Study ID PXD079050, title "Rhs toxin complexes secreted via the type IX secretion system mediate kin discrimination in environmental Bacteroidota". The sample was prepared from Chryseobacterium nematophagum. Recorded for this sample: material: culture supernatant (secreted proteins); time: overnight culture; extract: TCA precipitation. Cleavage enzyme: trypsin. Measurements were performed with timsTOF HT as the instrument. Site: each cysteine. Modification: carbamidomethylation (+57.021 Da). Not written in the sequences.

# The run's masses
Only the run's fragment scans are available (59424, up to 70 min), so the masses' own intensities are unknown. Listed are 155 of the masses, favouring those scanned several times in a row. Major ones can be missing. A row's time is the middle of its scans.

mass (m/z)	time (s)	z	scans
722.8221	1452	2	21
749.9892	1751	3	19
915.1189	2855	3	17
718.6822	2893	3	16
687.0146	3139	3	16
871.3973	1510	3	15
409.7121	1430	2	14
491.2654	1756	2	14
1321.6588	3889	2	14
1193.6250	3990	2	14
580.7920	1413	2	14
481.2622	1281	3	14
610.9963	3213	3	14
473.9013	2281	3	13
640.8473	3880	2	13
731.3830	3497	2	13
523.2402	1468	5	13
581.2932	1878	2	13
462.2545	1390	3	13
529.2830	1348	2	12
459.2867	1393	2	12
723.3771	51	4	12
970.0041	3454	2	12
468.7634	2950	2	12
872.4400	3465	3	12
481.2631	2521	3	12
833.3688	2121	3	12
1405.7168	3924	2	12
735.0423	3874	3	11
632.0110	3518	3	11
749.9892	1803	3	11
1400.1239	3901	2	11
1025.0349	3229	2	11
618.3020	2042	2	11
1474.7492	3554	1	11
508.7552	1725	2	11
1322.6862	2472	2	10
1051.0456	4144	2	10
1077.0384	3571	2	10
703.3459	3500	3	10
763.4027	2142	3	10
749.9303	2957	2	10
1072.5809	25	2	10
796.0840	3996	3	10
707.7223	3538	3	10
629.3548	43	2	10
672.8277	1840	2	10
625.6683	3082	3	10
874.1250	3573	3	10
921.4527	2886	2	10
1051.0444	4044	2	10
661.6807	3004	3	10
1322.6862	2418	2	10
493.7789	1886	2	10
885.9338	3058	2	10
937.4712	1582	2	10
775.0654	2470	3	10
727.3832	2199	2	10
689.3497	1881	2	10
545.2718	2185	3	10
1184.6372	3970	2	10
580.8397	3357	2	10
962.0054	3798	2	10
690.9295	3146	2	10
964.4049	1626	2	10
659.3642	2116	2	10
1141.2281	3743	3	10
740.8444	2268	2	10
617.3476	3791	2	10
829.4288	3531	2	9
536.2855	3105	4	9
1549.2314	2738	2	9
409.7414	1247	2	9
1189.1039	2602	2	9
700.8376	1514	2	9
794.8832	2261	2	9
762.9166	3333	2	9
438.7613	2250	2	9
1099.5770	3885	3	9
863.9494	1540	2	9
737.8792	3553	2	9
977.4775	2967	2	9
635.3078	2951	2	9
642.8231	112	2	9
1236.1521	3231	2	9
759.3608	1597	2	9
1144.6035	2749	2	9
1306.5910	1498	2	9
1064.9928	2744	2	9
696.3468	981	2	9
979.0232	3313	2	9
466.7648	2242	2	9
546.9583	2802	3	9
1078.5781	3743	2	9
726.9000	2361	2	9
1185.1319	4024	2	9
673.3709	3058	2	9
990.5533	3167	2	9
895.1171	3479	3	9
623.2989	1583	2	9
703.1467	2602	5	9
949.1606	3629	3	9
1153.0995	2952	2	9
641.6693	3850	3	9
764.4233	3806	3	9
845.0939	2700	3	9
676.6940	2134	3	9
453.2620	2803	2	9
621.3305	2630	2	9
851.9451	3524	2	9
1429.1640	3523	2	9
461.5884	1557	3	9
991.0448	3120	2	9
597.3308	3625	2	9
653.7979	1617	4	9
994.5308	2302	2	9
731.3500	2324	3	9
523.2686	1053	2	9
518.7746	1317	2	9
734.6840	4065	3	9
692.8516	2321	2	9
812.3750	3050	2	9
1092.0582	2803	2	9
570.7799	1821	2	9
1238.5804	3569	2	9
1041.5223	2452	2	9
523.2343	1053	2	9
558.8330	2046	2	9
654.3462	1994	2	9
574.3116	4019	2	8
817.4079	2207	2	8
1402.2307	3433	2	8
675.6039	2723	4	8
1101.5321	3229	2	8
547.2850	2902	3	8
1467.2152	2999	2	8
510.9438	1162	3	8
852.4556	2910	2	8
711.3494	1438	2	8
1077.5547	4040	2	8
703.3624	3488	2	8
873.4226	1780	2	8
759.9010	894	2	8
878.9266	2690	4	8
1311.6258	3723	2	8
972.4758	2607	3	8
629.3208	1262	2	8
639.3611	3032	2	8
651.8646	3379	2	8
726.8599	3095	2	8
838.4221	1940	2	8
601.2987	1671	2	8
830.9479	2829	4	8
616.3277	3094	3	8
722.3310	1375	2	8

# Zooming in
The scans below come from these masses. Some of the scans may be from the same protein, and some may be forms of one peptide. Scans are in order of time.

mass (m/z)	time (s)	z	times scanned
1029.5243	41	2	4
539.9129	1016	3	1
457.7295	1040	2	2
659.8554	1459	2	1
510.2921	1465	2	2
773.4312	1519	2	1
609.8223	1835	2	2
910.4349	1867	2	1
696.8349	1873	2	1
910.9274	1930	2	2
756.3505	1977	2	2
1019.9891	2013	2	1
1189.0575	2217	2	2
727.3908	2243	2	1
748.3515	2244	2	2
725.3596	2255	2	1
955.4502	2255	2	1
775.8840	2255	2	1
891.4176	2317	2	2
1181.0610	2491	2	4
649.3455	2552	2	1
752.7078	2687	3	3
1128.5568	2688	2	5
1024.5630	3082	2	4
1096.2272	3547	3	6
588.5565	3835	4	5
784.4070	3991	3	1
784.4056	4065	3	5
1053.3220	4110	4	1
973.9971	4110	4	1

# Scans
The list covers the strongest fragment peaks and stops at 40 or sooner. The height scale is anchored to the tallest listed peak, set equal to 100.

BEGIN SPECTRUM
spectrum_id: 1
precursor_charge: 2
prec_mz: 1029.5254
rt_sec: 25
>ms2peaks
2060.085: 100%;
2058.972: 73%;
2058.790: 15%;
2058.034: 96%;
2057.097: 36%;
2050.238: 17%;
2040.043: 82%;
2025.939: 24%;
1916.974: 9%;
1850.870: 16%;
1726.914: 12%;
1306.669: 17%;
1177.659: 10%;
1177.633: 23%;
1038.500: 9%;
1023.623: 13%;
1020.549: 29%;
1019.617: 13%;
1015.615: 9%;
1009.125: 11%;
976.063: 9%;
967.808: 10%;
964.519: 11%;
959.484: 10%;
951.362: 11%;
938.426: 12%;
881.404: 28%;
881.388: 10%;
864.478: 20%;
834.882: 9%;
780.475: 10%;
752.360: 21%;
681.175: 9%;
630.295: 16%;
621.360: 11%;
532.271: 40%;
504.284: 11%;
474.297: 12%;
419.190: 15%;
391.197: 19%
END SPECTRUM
Rank 1: AAEFIGYEGVGTIEFLVDK, good, 90%
From: Biotin carboxylase (accC, A0A3M7L812)
Explained peaks: 391.197 is a4, 419.190 is b4, 474.297 is y4, 504.284 is a5, 532.271 is b5, 621.360 is y5, 752.360 is b7, 881.404 is b8, 938.426 is b9, 964.519 is y8, 1177.659 is y11, 1306.669 is y12, 2058.034 is precursor

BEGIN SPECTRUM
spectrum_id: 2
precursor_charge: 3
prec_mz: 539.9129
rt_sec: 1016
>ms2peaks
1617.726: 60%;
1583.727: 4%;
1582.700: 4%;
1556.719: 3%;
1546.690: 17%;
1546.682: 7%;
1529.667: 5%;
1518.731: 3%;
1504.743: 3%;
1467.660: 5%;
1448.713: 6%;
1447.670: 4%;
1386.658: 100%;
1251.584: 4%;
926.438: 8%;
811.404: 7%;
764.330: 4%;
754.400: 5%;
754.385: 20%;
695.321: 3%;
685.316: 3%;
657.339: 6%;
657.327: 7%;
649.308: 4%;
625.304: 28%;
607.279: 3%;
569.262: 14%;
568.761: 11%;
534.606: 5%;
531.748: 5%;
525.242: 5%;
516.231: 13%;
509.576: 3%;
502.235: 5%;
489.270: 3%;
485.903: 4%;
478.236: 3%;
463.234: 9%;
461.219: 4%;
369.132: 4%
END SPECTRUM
Rank 1: ACHLSERDCSVQR, firm, 99%
From: Biotin carboxylase (accC, A0A3M7L812)
Explained peaks: 369.132 is b3, 489.270 is y4, 516.231 is y8-18^2, 525.242 is y8^2, 568.761 is y9^2, 569.262 is y9^2 iso1, 625.304 is y10^2, 649.308 is y5, 685.316 is y11-17^2, 764.330 is y6, 1386.658 is y11, 1529.667 is y12-17, 1546.682 is y12, 1617.726 is precursor

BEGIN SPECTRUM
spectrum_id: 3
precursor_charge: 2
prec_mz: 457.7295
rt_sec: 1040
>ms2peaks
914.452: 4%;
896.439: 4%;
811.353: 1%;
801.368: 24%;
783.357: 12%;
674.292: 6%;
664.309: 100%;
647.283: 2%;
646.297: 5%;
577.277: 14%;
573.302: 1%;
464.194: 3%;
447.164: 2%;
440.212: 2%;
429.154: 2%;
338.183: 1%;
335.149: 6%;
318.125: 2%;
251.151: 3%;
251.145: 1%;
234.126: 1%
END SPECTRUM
Rank 1: LHSIECR, firm, 99%
From: Biotin carboxylase (accC, A0A3M7L812)
Explained peaks: 251.151 is b2, 318.125 is y2-17, 335.149 is y2, 338.183 is b3, 447.164 is y3-17, 464.194 is y3, 577.277 is y4, 646.297 is y5-18, 647.283 is y5-17, 664.309 is y5, 783.357 is y6-18, 801.368 is y6, 914.452 is precursor

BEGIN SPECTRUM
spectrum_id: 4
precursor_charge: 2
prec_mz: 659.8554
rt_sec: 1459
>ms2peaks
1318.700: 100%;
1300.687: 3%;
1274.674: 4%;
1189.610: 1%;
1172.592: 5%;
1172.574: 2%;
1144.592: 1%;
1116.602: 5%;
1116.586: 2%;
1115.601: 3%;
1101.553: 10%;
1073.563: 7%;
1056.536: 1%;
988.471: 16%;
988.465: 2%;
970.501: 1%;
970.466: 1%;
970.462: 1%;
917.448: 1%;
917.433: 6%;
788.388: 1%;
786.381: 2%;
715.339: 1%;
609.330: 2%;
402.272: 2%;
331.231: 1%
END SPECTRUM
Rank 1: TTAQTREEAIAK, firm, 99%
From: Biotin carboxylase (accC, A0A3M7L812)
Explained peaks: 331.231 is y3, 402.272 is y4, 609.330 is y11^2, 788.388 is b7, 917.433 is b8, 970.462 is b9-18, 988.471 is b9, 1073.563 is a10, 1101.553 is b10, 1116.602 is y10, 1144.592 is a11, 1172.592 is b11, 1318.700 is precursor

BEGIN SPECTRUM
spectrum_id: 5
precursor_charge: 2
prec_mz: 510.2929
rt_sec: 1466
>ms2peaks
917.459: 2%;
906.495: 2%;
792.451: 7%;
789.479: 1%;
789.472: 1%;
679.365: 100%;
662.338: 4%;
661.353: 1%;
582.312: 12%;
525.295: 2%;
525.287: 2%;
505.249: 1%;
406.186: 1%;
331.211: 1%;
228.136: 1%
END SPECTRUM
Rank 1: LNIPGGHGVR, firm, 99%
From: Biotin carboxylase (accC, A0A3M7L812)
Explained peaks: 228.136 is b2, 331.211 is y3, 406.186 is internal PGGHG, 525.287 is y5, 582.312 is y6, 662.338 is y7-17, 679.365 is y7, 792.451 is y8, 906.495 is y9

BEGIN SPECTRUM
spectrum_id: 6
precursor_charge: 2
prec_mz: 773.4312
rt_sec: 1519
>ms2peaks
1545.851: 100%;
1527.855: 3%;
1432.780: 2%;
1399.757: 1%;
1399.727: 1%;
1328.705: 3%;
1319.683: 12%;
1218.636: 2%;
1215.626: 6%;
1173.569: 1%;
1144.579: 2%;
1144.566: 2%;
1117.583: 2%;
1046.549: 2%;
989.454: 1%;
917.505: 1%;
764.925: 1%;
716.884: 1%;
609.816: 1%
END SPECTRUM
Relative to scan 4, the neutral mass is about 227.15 Da heavier. Moved by the same mass: scan 4's b8 to 1144.579 (b10 here), b9 to 1215.626 (b11 here), b10 to 1328.705 (b12 here), b11 to 1399.757 (b13 here).
Rank 1: LITTAQ(+0.98)TREEAIAK, firm, 99%
From: Biotin carboxylase (accC, A0A3M7L812)
Explained peaks: 609.816 is y11^2, 716.884 is y13^2, 764.925 is precursor-17^2, 917.505 is y8, 1046.549 is y9, 1117.583 is y10, 1144.579 is b10, 1215.626 is b11, 1218.636 is y11, 1319.683 is y12, 1328.705 is b12, 1399.757 is b13, 1432.780 is y13, 1545.851 is precursor

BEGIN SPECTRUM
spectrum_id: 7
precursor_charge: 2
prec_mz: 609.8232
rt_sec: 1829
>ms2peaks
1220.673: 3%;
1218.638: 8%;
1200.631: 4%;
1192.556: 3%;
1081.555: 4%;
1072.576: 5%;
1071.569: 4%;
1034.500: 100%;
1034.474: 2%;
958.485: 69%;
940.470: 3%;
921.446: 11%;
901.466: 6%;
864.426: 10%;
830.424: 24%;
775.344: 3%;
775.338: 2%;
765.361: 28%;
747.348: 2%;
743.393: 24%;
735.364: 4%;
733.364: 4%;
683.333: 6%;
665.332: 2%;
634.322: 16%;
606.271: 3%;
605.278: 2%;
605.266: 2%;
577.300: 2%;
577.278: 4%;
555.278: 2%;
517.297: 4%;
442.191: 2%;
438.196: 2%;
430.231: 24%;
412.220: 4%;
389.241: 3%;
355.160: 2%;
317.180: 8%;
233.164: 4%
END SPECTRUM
Rank 1: FIGASPEQIEK, firm, 99%
From: Biotin carboxylase (accC, A0A3M7L812)
Explained peaks: 233.164 is a2, 355.160 is internal PEQ, 389.241 is y3, 442.191 is internal SPEQ, 517.297 is y4, 743.393 is y6, 830.424 is y7, 901.466 is y8, 940.470 is y9-18, 958.485 is y9, 1071.569 is y10, 1072.576 is y10 iso1, 1218.638 is precursor

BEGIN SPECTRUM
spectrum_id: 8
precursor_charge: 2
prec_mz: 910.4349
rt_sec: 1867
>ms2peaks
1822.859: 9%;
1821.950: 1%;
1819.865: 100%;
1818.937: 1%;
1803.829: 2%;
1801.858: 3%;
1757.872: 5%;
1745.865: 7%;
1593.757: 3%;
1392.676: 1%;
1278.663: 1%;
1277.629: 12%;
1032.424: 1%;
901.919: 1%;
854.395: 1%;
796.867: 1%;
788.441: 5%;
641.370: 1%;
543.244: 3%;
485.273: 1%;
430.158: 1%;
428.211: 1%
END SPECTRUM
Rank 1: INAEDPYNDFRPSPGK, good, 90%
From: Biotin carboxylase (accC, A0A3M7L812)
Explained peaks: 428.211 is b4, 485.273 is y5, 543.244 is b5, 641.370 is y6, 788.441 is y7, 796.867 is y14^2, 901.919 is precursor-17^2, 1032.424 is b9, 1277.629 is y11, 1392.676 is y12, 1819.865 is precursor

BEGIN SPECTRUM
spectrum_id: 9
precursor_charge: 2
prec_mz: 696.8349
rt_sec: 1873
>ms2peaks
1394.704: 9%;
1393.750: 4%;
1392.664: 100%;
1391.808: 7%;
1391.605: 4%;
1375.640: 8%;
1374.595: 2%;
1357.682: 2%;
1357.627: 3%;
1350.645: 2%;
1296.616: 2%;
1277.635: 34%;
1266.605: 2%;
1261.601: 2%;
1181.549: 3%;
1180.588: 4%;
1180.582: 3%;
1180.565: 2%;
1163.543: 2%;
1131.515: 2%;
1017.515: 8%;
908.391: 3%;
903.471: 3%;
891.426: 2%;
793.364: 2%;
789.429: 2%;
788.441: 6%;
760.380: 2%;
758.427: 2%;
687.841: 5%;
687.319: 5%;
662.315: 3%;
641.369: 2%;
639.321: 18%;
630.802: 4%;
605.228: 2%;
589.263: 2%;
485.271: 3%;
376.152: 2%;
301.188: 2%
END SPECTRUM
Against scan 8, this peptide measures about 427.20 Da lighter. Recurring here: that scan's y5, y6, y7 and y11. Shifted by that mass: scan 8's b9 to 605.228 (b5 here).
Rank 1: DPYNDFRPSPGK, firm, 99%
From: Biotin carboxylase (accC, A0A3M7L812)
Explained peaks: 301.188 is y3, 376.152 is b3, 485.271 is y5, 605.228 is b5, 630.802 is y11-17^2, 639.321 is y11^2, 641.369 is y6, 788.441 is y7, 793.364 is internal PYNDFR, 903.471 is y8, 908.391 is b7, 1017.515 is y9, 1163.543 is y10-17, 1180.582 is y10, 1277.635 is y11, 1392.664 is precursor

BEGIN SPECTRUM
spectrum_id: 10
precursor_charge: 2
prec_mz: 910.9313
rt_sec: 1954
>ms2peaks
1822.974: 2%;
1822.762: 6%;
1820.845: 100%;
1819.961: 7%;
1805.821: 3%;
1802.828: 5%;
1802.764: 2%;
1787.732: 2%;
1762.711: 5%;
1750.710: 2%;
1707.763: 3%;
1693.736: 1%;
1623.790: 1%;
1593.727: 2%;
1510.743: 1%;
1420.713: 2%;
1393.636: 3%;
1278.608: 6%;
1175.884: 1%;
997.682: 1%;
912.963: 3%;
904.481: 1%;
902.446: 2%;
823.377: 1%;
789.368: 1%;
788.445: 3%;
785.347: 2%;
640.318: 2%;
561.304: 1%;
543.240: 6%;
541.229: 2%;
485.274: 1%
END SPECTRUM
Rank 1: INAEDPYNDFR(+0.98)PSPGK, tentative, 40%; INAEDPYN(+0.98)DFRPSPGK, tentative, 40%
The site of the modification is ambiguous.
From: Biotin carboxylase (accC, A0A3M7L812), if the peptide is right
Explained peaks, taking the likeliest candidate: 485.274 is y5, 543.240 is b5, 785.347 is b7-18, 1278.608 is y11, 1393.636 is y12, 1593.727 is y14, 1707.763 is y15, 1820.845 is precursor

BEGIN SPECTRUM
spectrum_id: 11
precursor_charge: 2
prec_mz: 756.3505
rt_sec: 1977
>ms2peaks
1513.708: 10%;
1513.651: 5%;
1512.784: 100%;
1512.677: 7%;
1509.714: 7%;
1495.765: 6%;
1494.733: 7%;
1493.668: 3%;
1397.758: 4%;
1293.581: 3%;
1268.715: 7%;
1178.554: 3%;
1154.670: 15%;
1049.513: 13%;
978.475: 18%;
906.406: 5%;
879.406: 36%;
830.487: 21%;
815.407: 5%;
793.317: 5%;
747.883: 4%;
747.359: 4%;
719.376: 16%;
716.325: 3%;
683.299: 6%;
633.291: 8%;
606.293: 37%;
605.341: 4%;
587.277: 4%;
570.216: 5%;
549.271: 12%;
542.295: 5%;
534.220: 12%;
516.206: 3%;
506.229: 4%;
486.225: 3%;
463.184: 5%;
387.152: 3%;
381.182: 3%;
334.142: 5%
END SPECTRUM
Rank 1: FADEAVCIGPAM(+15.99)SK, firm, 99%
From: Biotin carboxylase (accC, A0A3M7L812)
Explained peaks: 334.142 is b3, 381.182 is y3, 387.152 is internal ADEA, 463.184 is b4, 506.229 is a5, 516.206 is b5-18, 534.220 is b5, 542.295 is y6-64, 549.271 is y5, 606.293 is y6, 633.291 is b6, 719.376 is y7, 793.317 is b7, 815.407 is y8-64, 879.406 is y8, 906.406 is b8, 978.475 is y9, 1049.513 is y10, 1178.554 is y11, 1293.581 is y12

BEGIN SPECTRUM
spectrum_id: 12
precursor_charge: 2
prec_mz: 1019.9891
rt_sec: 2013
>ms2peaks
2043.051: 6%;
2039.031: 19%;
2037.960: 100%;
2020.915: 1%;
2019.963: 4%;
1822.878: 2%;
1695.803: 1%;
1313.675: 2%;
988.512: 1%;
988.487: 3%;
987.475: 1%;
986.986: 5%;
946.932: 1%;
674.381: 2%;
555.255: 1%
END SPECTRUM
Rank 1: LTEETPSPFM(+15.99)TDELREK, tentative, 60%
From: Biotin carboxylase (accC, A0A3M7L812), if the peptide is right
Explained peaks: 674.381 is y5, 946.932 is b16^2, 1695.803 is y14

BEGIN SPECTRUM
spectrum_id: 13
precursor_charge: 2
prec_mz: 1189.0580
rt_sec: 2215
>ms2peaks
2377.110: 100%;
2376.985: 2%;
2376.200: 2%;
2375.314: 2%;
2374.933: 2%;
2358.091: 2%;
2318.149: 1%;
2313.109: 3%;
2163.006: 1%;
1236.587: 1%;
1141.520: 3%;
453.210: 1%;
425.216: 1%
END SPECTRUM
Rank 1: VDTHVYSGYTIPSNYDSM(+15.99)IAK, tentative, 60%
From: Biotin carboxylase (accC, A0A3M7L812), if the peptide is right
Explained peaks: 425.216 is a4, 453.210 is b4, 1141.520 is y10, 1236.587 is b11, 2163.006 is y19, 2377.110 is precursor

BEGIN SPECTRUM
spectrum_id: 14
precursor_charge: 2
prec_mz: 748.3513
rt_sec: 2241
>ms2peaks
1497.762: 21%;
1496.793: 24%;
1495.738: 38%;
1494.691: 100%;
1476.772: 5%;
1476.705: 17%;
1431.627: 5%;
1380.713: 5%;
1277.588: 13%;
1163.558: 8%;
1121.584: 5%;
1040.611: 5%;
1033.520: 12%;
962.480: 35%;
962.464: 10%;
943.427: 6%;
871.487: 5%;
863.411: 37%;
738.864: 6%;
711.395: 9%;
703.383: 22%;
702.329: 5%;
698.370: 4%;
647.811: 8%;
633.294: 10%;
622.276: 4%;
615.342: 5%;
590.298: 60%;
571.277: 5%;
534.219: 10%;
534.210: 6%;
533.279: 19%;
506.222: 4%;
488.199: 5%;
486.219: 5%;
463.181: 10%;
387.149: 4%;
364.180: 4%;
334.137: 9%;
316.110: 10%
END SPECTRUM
Compared with scan 11, this peptide measures about 16.00 Da lighter. Recurring here: scan 11's b3, b4, b5 and b6. Moved by the same mass: that scan's y5 to 533.279, y6 to 590.298, y7 to 703.383, y8 to 863.411, y9 to 962.480.
Rank 1: FADEAVCIGPAMSK, firm, 99%
From: Biotin carboxylase (accC, A0A3M7L812)
Explained peaks: 334.137 is b3, 387.149 is internal ADEA, 463.181 is b4, 506.222 is a5, 533.279 is y5, 534.219 is b5, 590.298 is y6, 633.294 is b6, 703.383 is y7, 863.411 is y8, 962.480 is y9, 1033.520 is y10, 1277.588 is y12

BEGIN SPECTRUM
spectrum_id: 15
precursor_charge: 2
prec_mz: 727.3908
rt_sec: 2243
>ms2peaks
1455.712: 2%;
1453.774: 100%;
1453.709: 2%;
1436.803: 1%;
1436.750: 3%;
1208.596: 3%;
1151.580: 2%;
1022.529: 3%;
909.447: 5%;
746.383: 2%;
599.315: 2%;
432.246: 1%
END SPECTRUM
Rank 1: RALEEFYIEGVK, good, 90%
From: Biotin carboxylase (accC, A0A3M7L812)
Explained peaks: 432.246 is y4, 599.315 is b5, 746.383 is b6, 909.447 is b7, 1022.529 is b8, 1151.580 is b9, 1208.596 is b10, 1453.774 is precursor

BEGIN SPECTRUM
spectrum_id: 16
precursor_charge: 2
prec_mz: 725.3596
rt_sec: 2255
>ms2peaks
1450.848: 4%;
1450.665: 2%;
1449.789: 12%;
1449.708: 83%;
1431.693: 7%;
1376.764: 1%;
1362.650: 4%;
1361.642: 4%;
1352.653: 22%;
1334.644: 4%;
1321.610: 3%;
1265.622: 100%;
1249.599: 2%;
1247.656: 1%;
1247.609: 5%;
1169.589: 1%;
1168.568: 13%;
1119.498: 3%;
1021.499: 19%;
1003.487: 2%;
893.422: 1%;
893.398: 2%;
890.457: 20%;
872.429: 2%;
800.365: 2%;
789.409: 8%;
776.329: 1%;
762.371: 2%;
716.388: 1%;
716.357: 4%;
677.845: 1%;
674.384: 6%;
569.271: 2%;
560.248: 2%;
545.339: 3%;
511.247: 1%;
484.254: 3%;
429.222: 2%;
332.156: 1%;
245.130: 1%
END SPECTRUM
Rank 1: PSPFMTDELREK, firm, 99%
From: Biotin carboxylase (accC, A0A3M7L812)
Explained peaks: 245.130 is internal PF, 511.247 is y8^2, 545.339 is y4, 560.248 is b5, 674.384 is y5, 716.357 is precursor-18^2, 776.329 is b7, 789.409 is y6, 890.457 is y7, 1003.487 is y8-18, 1021.499 is y8, 1168.568 is y9, 1247.609 is y10-18, 1265.622 is y10, 1334.644 is y11-18, 1352.653 is y11, 1449.708 is precursor

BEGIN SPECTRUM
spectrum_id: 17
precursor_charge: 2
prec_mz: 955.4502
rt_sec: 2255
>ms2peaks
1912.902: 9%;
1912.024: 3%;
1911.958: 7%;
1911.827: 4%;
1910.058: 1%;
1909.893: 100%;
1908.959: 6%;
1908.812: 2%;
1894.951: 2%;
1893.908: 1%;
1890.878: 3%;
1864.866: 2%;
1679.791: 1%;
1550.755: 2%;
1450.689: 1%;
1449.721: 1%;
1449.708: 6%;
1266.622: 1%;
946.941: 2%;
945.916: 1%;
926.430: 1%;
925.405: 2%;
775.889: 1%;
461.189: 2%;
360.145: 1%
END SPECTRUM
Rank 1: TEETPSPFMTDELREK, tentative, 60%
From: Biotin carboxylase (accC, A0A3M7L812), if the peptide is right
Explained peaks: 360.145 is b3, 461.189 is b4, 775.889 is y13^2, 946.941 is precursor-17^2, 1449.708 is y12, 1550.755 is y13, 1679.791 is y14, 1909.893 is precursor

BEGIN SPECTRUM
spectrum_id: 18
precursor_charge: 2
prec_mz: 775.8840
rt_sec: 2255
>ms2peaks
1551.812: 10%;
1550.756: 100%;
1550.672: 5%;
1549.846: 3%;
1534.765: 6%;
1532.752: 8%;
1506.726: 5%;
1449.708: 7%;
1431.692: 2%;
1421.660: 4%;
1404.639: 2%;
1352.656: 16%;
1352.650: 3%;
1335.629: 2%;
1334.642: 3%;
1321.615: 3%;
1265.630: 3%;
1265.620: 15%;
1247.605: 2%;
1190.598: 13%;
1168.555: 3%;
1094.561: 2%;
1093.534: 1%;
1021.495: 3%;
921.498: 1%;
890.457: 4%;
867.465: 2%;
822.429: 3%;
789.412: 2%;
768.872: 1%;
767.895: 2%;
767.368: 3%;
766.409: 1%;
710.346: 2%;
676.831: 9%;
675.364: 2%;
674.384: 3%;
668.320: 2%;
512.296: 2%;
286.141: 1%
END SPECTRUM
Against scan 16, this peptide measures about 101.05 Da heavier. Recurring here: that scan's y5, y6, y7, y8, y9, y10 and y11.
Rank 1: TPSPFMTDELREK, firm, 99%
From: Biotin carboxylase (accC, A0A3M7L812)
Explained peaks: 286.141 is b3, 668.320 is y11-17^2, 674.384 is y5, 676.831 is y11^2, 767.368 is precursor-17^2, 789.412 is y6, 890.457 is y7, 1021.495 is y8, 1168.555 is y9, 1247.605 is y10-18, 1265.620 is y10, 1334.642 is y11-18, 1335.629 is y11-17, 1352.650 is y11, 1404.639 is b12, 1431.692 is y12-18, 1449.708 is y12, 1550.756 is precursor

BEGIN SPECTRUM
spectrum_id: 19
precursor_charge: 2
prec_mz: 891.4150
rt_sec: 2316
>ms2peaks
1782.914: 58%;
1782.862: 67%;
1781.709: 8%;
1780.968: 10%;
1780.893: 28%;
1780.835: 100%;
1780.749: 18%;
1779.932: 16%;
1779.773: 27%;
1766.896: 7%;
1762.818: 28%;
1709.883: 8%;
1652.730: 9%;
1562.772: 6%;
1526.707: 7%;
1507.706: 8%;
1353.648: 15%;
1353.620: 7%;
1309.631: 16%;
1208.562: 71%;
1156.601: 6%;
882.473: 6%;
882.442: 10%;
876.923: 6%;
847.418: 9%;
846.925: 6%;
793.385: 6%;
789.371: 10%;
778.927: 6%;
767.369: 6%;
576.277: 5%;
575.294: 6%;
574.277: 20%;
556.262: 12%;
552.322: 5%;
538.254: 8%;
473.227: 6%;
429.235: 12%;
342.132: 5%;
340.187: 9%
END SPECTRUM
Rank 1: LTEETPSPFM(+15.99)TDELR, tentative, 60%
From: Biotin carboxylase (accC, A0A3M7L812), if the peptide is right
Explained peaks: 473.227 is b4, 556.262 is y9^2, 574.277 is b5, 1208.562 is y10, 1309.631 is y11

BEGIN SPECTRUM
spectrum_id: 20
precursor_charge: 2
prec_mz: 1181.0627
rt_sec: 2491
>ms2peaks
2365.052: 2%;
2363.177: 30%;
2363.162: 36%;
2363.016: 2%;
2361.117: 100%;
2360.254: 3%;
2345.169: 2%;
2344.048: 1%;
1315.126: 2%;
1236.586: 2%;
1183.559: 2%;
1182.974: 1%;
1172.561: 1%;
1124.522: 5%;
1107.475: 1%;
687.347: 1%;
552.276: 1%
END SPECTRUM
Rank 1: VDTHVYSGYTIPSNYDSMIAK, tentative, 60%
From: Biotin carboxylase (accC, A0A3M7L812), if the peptide is right
Explained peaks: 552.276 is b5, 1172.561 is precursor-17^2, 1236.586 is b11, 2361.117 is precursor

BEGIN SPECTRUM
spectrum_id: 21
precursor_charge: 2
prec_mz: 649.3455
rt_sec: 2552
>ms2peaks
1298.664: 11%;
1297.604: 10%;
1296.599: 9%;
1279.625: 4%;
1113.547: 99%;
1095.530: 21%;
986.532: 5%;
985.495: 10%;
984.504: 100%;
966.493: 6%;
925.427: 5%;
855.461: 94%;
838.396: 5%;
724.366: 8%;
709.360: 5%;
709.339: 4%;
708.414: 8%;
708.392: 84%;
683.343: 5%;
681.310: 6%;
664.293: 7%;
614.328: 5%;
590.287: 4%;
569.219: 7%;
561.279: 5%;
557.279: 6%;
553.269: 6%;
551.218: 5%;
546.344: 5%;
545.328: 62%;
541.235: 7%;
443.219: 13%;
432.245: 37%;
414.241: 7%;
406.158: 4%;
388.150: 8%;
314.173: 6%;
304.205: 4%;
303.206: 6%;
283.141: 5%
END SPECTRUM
Relative to scan 15, this peptide measures about 156.09 Da lighter. Recurring here: scan 15's y4. Shifted by that mass: scan 15's b5 to 443.219 (b4 here), b6 to 590.287 (b5 here).
Rank 1: ALEEFYIEGVK, firm, 99%
From: Biotin carboxylase (accC, A0A3M7L812)
Explained peaks: 303.206 is y3, 314.173 is b3, 388.150 is internal EEF-18, 406.158 is internal EEF, 414.241 is y4-18, 432.245 is y4, 443.219 is b4, 545.328 is y5, 553.269 is internal EFYI, 557.279 is y9^2, 590.287 is b5, 708.392 is y6, 855.461 is y7, 966.493 is y8-18, 984.504 is y8, 1095.530 is y9-18, 1113.547 is y9

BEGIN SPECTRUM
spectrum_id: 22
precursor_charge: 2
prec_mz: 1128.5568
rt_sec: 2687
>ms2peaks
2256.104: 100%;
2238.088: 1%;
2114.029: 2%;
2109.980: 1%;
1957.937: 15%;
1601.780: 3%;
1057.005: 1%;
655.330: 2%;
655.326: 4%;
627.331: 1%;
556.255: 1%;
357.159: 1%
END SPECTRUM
Rank 1: AAGVPCVPGSDGLIESYEHAVK, tentative, 60%
From: Biotin carboxylase (accC, A0A3M7L812), if the peptide is right
Explained peaks: 556.255 is b6, 627.331 is a7, 655.326 is b7, 1601.780 is y15, 1957.937 is y18, 2109.980 is b21, 2114.029 is y20, 2256.104 is precursor

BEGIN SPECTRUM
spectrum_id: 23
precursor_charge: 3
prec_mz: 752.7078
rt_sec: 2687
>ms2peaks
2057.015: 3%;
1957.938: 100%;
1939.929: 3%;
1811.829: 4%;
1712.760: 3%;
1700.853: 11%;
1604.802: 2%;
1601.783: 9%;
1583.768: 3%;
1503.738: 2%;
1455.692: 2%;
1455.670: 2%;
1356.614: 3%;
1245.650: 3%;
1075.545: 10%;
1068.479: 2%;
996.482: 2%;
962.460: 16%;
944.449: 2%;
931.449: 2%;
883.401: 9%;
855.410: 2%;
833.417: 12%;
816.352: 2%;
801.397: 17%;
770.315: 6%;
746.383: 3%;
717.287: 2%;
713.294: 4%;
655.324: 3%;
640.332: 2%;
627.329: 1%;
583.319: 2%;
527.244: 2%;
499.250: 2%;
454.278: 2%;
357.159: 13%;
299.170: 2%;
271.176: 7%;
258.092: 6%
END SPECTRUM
Rank 1: AAGVPCVPGSDGLIESYEHAVK, firm, 99%
From: Biotin carboxylase (accC, A0A3M7L812)
Explained peaks: 258.092 is internal PC, 271.176 is a4, 299.170 is b4, 357.159 is internal VPC, 454.278 is y4, 527.244 is internal PGSDGL, 583.319 is y5, 627.329 is a7, 655.324 is b7, 746.383 is y6, 801.397 is y15^2, 833.417 is y7, 944.449 is y8-18, 962.460 is y8, 1068.479 is b12, 1075.545 is y9, 1245.650 is y11, 1583.768 is y15-18, 1601.783 is y15, 1700.853 is y16, 1939.929 is y18-18, 1957.938 is y18, 2057.015 is y19

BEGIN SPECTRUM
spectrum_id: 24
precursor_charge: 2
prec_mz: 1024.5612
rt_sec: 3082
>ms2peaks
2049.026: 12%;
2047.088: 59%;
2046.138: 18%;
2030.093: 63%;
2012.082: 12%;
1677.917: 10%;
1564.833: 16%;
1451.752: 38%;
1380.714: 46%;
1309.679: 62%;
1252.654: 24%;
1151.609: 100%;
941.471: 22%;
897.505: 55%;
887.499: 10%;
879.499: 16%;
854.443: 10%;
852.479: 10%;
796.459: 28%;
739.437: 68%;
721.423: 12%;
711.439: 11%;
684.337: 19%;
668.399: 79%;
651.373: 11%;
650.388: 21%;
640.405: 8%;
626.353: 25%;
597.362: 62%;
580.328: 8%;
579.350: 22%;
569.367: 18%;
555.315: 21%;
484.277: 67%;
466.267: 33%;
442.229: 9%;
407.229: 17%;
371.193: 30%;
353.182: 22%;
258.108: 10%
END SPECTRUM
Rank 1: EQILLAAGTPISGINYYPK, firm, 98%
From: Biotin carboxylase (accC, A0A3M7L812)
Explained peaks: 258.108 is b2, 353.182 is b3-18, 371.193 is b3, 407.229 is y3, 466.267 is b4-18, 484.277 is b4, 569.367 is a5, 579.350 is b5-18, 580.328 is b5-17, 597.362 is b5, 640.405 is a6, 650.388 is b6-18, 651.373 is b6-17, 668.399 is b6, 684.337 is y5, 711.439 is a7, 721.423 is b7-18, 739.437 is b7, 796.459 is b8, 854.443 is y7, 879.499 is b9-18, 887.499 is y17-17^2, 897.505 is b9, 941.471 is y8, 1151.609 is y10, 1252.654 is y11, 1309.679 is y12, 1380.714 is y13, 1451.752 is y14, 1564.833 is y15, 1677.917 is y16

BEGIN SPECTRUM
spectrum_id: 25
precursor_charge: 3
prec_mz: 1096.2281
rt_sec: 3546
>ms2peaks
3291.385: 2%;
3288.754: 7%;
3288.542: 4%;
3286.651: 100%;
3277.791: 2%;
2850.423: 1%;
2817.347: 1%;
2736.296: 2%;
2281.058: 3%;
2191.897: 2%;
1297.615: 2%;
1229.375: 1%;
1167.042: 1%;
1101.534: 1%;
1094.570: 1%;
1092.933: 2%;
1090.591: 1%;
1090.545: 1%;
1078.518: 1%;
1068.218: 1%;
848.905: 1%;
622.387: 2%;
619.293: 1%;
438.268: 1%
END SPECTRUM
Rank 1: IPNIIAAAEITNADAIHPGYGFLSENANFSR, tentative, 60%
From: Biotin carboxylase (accC, A0A3M7L812), if the peptide is right
Explained peaks: 438.268 is b4, 622.387 is b6, 1090.545 is precursor-17^3, 1297.615 is y24^2, 2281.058 is y21, 2736.296 is y26, 3286.651 is precursor

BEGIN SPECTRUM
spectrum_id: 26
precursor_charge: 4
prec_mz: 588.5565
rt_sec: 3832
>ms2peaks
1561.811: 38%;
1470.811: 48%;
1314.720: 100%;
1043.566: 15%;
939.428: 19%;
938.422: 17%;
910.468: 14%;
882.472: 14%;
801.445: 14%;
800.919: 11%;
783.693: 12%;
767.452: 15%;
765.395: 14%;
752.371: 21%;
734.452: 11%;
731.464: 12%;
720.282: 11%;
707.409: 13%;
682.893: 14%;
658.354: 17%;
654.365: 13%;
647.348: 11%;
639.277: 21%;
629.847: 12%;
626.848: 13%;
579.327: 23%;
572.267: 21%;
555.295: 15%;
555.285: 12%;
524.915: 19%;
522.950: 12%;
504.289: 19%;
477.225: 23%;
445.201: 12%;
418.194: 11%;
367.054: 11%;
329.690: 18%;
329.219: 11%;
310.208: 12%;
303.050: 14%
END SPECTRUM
Against scan 1, this peptide measures about 293.16 Da heavier. The peaks in common include that scan's b7 and b9. Moved by the same mass: scan 1's y4 to 767.452 (y6 here), y11 to 1470.811 (y13 here).
Rank 1: AAEFIGYEGVGTIEFLVDKHR, good, 90%
From: Biotin carboxylase (accC, A0A3M7L812)
Explained peaks: 555.295 is y4, 654.365 is y5, 707.409 is y12^2, 752.371 is b7, 767.452 is y6, 910.468 is y16^2, 938.422 is b9, 939.428 is b9 iso1, 1043.566 is y8, 1314.720 is y11, 1470.811 is y13

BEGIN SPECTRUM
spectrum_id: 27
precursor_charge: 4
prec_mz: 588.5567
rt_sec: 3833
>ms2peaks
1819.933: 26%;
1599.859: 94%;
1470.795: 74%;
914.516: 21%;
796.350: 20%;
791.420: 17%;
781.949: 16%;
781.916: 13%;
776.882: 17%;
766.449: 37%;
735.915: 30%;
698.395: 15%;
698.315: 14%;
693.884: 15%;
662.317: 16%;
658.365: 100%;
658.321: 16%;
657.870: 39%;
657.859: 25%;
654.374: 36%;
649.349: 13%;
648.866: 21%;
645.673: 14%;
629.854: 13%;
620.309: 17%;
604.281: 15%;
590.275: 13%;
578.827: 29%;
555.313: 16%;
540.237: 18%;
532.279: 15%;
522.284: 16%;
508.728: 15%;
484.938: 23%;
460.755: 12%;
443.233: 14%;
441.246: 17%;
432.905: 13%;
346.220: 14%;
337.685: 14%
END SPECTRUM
Against scan 1, this peptide measures about 293.16 Da heavier. The peaks in common include scan 1's b5. Shifted by that mass: that scan's y5 to 914.516 (y7 here), y11 to 1470.795 (y13 here), y12 to 1599.859 (y14 here).
Rank 1: AAEFIGYEGVGTIEFLVDKHR, good, 90%
From: Biotin carboxylase (accC, A0A3M7L812)
Explained peaks: 522.284 is y8^2, 532.279 is b5, 578.827 is y9^2, 648.866 is y11-18^2, 649.349 is y11-17^2, 654.374 is y5, 657.859 is y11^2, 698.395 is y12-18^2, 735.915 is y13^2, 791.420 is y14-18^2, 914.516 is y7, 1470.795 is y13, 1599.859 is y14, 1819.933 is y16

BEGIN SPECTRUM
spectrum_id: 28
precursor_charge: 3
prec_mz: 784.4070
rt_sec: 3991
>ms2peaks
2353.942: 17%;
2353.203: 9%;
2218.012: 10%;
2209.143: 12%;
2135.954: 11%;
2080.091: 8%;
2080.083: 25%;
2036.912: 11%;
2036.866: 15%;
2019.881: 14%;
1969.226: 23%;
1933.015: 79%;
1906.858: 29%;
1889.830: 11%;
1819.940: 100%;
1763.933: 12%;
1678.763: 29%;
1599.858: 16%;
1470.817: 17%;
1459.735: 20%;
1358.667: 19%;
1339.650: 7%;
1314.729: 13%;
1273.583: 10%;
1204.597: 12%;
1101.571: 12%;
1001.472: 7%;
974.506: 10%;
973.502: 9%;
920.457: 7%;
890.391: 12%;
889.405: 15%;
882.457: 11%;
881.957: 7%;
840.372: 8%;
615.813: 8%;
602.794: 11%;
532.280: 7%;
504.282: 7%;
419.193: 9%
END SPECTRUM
Same neutral mass as scan 27, at another charge, but 3 min later. Shared peaks include scan 27's b5, y13, y14 and y16.
Rank 1: AAEFIGYEGVGTIEFLVDKHR, good, 90%
From: Biotin carboxylase (accC, A0A3M7L812)
Explained peaks: 419.193 is b4, 504.282 is a5, 532.280 is b5, 881.957 is y15^2, 882.457 is y15^2 iso1, 1314.729 is y11, 1470.817 is y13, 1599.858 is y14, 1819.940 is y16, 1933.015 is y17, 2080.083 is y18, 2209.143 is y19

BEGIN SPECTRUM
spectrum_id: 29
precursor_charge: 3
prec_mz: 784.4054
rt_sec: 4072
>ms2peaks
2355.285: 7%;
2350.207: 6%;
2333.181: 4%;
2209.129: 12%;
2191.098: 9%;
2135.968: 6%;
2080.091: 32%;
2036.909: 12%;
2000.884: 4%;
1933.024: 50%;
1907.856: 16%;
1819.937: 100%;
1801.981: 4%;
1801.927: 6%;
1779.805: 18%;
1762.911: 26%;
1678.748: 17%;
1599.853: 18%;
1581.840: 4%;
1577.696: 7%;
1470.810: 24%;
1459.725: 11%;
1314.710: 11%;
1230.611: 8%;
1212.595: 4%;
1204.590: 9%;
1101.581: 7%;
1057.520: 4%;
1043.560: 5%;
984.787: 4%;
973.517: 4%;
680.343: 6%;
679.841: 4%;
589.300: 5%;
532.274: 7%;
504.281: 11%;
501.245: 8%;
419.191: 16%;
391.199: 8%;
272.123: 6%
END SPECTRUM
Same neutral mass as scan 26, in a different charge state, but 4 min later. Recurring here: scan 26's y8, y11 and y13.
Rank 1: AAEFIGYEGVGTIEFLVDKHR, good, 90%
From: Biotin carboxylase (accC, A0A3M7L812)
Explained peaks: 272.123 is b3, 391.199 is a4, 419.191 is b4, 504.281 is a5, 532.274 is b5, 589.300 is b6, 1043.560 is y8, 1314.710 is y11, 1470.810 is y13, 1581.840 is y14-18, 1599.853 is y14, 1762.911 is y15, 1801.927 is y16-18, 1819.937 is y16, 1933.024 is y17, 2080.091 is y18, 2191.098 is y19-18, 2209.129 is y19

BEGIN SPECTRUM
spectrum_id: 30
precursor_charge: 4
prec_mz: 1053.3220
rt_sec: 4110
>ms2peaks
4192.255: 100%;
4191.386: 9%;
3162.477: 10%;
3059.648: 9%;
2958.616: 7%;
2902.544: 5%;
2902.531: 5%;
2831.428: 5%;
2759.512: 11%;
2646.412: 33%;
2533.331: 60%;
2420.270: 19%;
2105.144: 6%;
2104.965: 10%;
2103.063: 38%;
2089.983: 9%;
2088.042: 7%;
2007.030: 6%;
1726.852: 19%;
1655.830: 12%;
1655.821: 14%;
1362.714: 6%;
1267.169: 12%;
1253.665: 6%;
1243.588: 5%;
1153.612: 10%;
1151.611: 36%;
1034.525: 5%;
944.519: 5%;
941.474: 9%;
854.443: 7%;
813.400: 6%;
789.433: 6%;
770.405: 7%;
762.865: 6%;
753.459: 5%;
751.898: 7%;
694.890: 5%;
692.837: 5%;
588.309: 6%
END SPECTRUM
Relative to scan 24, the neutral mass is about 2162.15 Da heavier. Shared peaks include scan 24's y7, y8 and y10. Moved by the same mass: that scan's b2 to 2420.270 (b20 here), b3 to 2533.331 (b21 here), b4 to 2646.412 (b22 here), b5 to 2759.512 (b23 here), b8 to 2958.616 (b26 here).
Rank 1: IQVEHPITEQVIDYDLIREQILLAAGTPISGINYYPK, good, 90%
From: Biotin carboxylase (accC, A0A3M7L812)
Explained peaks: 588.309 is b10^2, 751.898 is b13^2, 854.443 is y7, 941.474 is y8, 1151.611 is y10, 1267.169 is b21^2, 1362.714 is y13-18, 2007.030 is b17, 2420.270 is b20, 2533.331 is b21, 2646.412 is b22, 2759.512 is b23, 2958.616 is b26, 3059.648 is b27

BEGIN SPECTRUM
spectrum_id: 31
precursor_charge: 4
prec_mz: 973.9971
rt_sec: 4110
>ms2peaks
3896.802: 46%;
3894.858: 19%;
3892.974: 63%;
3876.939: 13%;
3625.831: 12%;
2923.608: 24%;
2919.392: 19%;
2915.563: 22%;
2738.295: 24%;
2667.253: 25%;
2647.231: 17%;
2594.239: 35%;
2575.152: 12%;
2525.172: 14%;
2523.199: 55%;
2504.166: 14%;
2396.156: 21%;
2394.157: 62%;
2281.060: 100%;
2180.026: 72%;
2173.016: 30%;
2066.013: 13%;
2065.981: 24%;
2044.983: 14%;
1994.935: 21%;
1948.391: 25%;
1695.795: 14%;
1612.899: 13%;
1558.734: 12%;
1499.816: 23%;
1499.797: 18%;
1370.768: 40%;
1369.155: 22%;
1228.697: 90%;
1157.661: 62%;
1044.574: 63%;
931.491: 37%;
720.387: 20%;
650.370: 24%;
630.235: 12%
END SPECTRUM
Rank 1: DSYLKIPNIIAAAEITNADAIHPGYGFLSENANFSR, good, 90%
From: Biotin carboxylase (accC, A0A3M7L812)
Explained peaks: 650.370 is b12^2, 931.491 is b8, 1044.574 is b9, 1157.661 is b10, 1228.697 is b11, 1370.768 is b13, 1499.816 is b14, 1558.734 is y14, 1612.899 is b15, 1695.795 is y15, 1994.935 is y18, 2065.981 is y19, 2180.026 is y20, 2281.060 is y21, 2394.157 is y22, 2523.199 is y23, 2594.239 is y24, 3892.974 is precursor

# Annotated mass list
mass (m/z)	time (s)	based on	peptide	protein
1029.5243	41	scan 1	AAEFIGYEGVGTIEFLVDK	accC
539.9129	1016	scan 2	ACHLSERDCSVQR	accC
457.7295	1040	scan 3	LHSIECR	accC
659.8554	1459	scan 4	TTAQTREEAIAK	accC
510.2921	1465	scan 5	LNIPGGHGVR	accC
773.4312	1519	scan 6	LITTAQ(+0.98)TREEAIAK	accC
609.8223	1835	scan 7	FIGASPEQIEK	accC
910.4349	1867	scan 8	INAEDPYNDFRPSPGK	accC
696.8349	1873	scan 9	DPYNDFRPSPGK	accC
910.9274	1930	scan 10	INAEDPYNDFR(+0.98)PSPGK (only a guess)	accC, if the peptide is right
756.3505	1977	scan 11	FADEAVCIGPAM(+15.99)SK	accC
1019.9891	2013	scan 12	LTEETPSPFM(+15.99)TDELREK (uncertain)	accC, if the peptide is right
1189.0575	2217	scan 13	VDTHVYSGYTIPSNYDSM(+15.99)IAK (uncertain)	accC, if the peptide is right
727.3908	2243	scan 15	RALEEFYIEGVK	accC
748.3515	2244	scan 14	FADEAVCIGPAMSK	accC
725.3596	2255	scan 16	PSPFMTDELREK	accC
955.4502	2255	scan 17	TEETPSPFMTDELREK (uncertain)	accC, if the peptide is right
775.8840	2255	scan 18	TPSPFMTDELREK	accC
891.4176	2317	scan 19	LTEETPSPFM(+15.99)TDELR (uncertain)	accC, if the peptide is right
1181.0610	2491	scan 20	VDTHVYSGYTIPSNYDSMIAK (uncertain)	accC, if the peptide is right
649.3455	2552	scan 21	ALEEFYIEGVK	accC
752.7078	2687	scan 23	AAGVPCVPGSDGLIESYEHAVK	accC
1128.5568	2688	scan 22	AAGVPCVPGSDGLIESYEHAVK (uncertain)	accC, if the peptide is right
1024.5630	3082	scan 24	EQILLAAGTPISGINYYPK	accC
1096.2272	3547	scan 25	IPNIIAAAEITNADAIHPGYGFLSENANFSR (uncertain)	accC, if the peptide is right
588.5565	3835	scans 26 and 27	AAEFIGYEGVGTIEFLVDKHR	accC
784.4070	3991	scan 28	AAEFIGYEGVGTIEFLVDKHR	accC
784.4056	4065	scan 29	AAEFIGYEGVGTIEFLVDKHR	accC
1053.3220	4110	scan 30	IQVEHPITEQVIDYDLIREQILLAAGTPISGINYYPK	accC
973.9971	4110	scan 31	DSYLKIPNIIAAAEITNADAIHPGYGFLSENANFSR	accC

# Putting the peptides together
- Scans 1, 2, 3, 4, 5, 6, 7, 8, 9, 11, 14, 15, 16, 18, 21, 23, 24, 26, 27, 28, 29, 30 and 31: 19 peptides of Biotin carboxylase (accC, A0A3M7L812). These scans cover residues 44-93, 102-112, 125-146, 221-233, 242-254, 262-282, 293-352, 356-365, 387-400 and 403-414 of its 451 residues. Scans 10, 12, 13, 17, 19, 20, 22 and 25 may belong here too.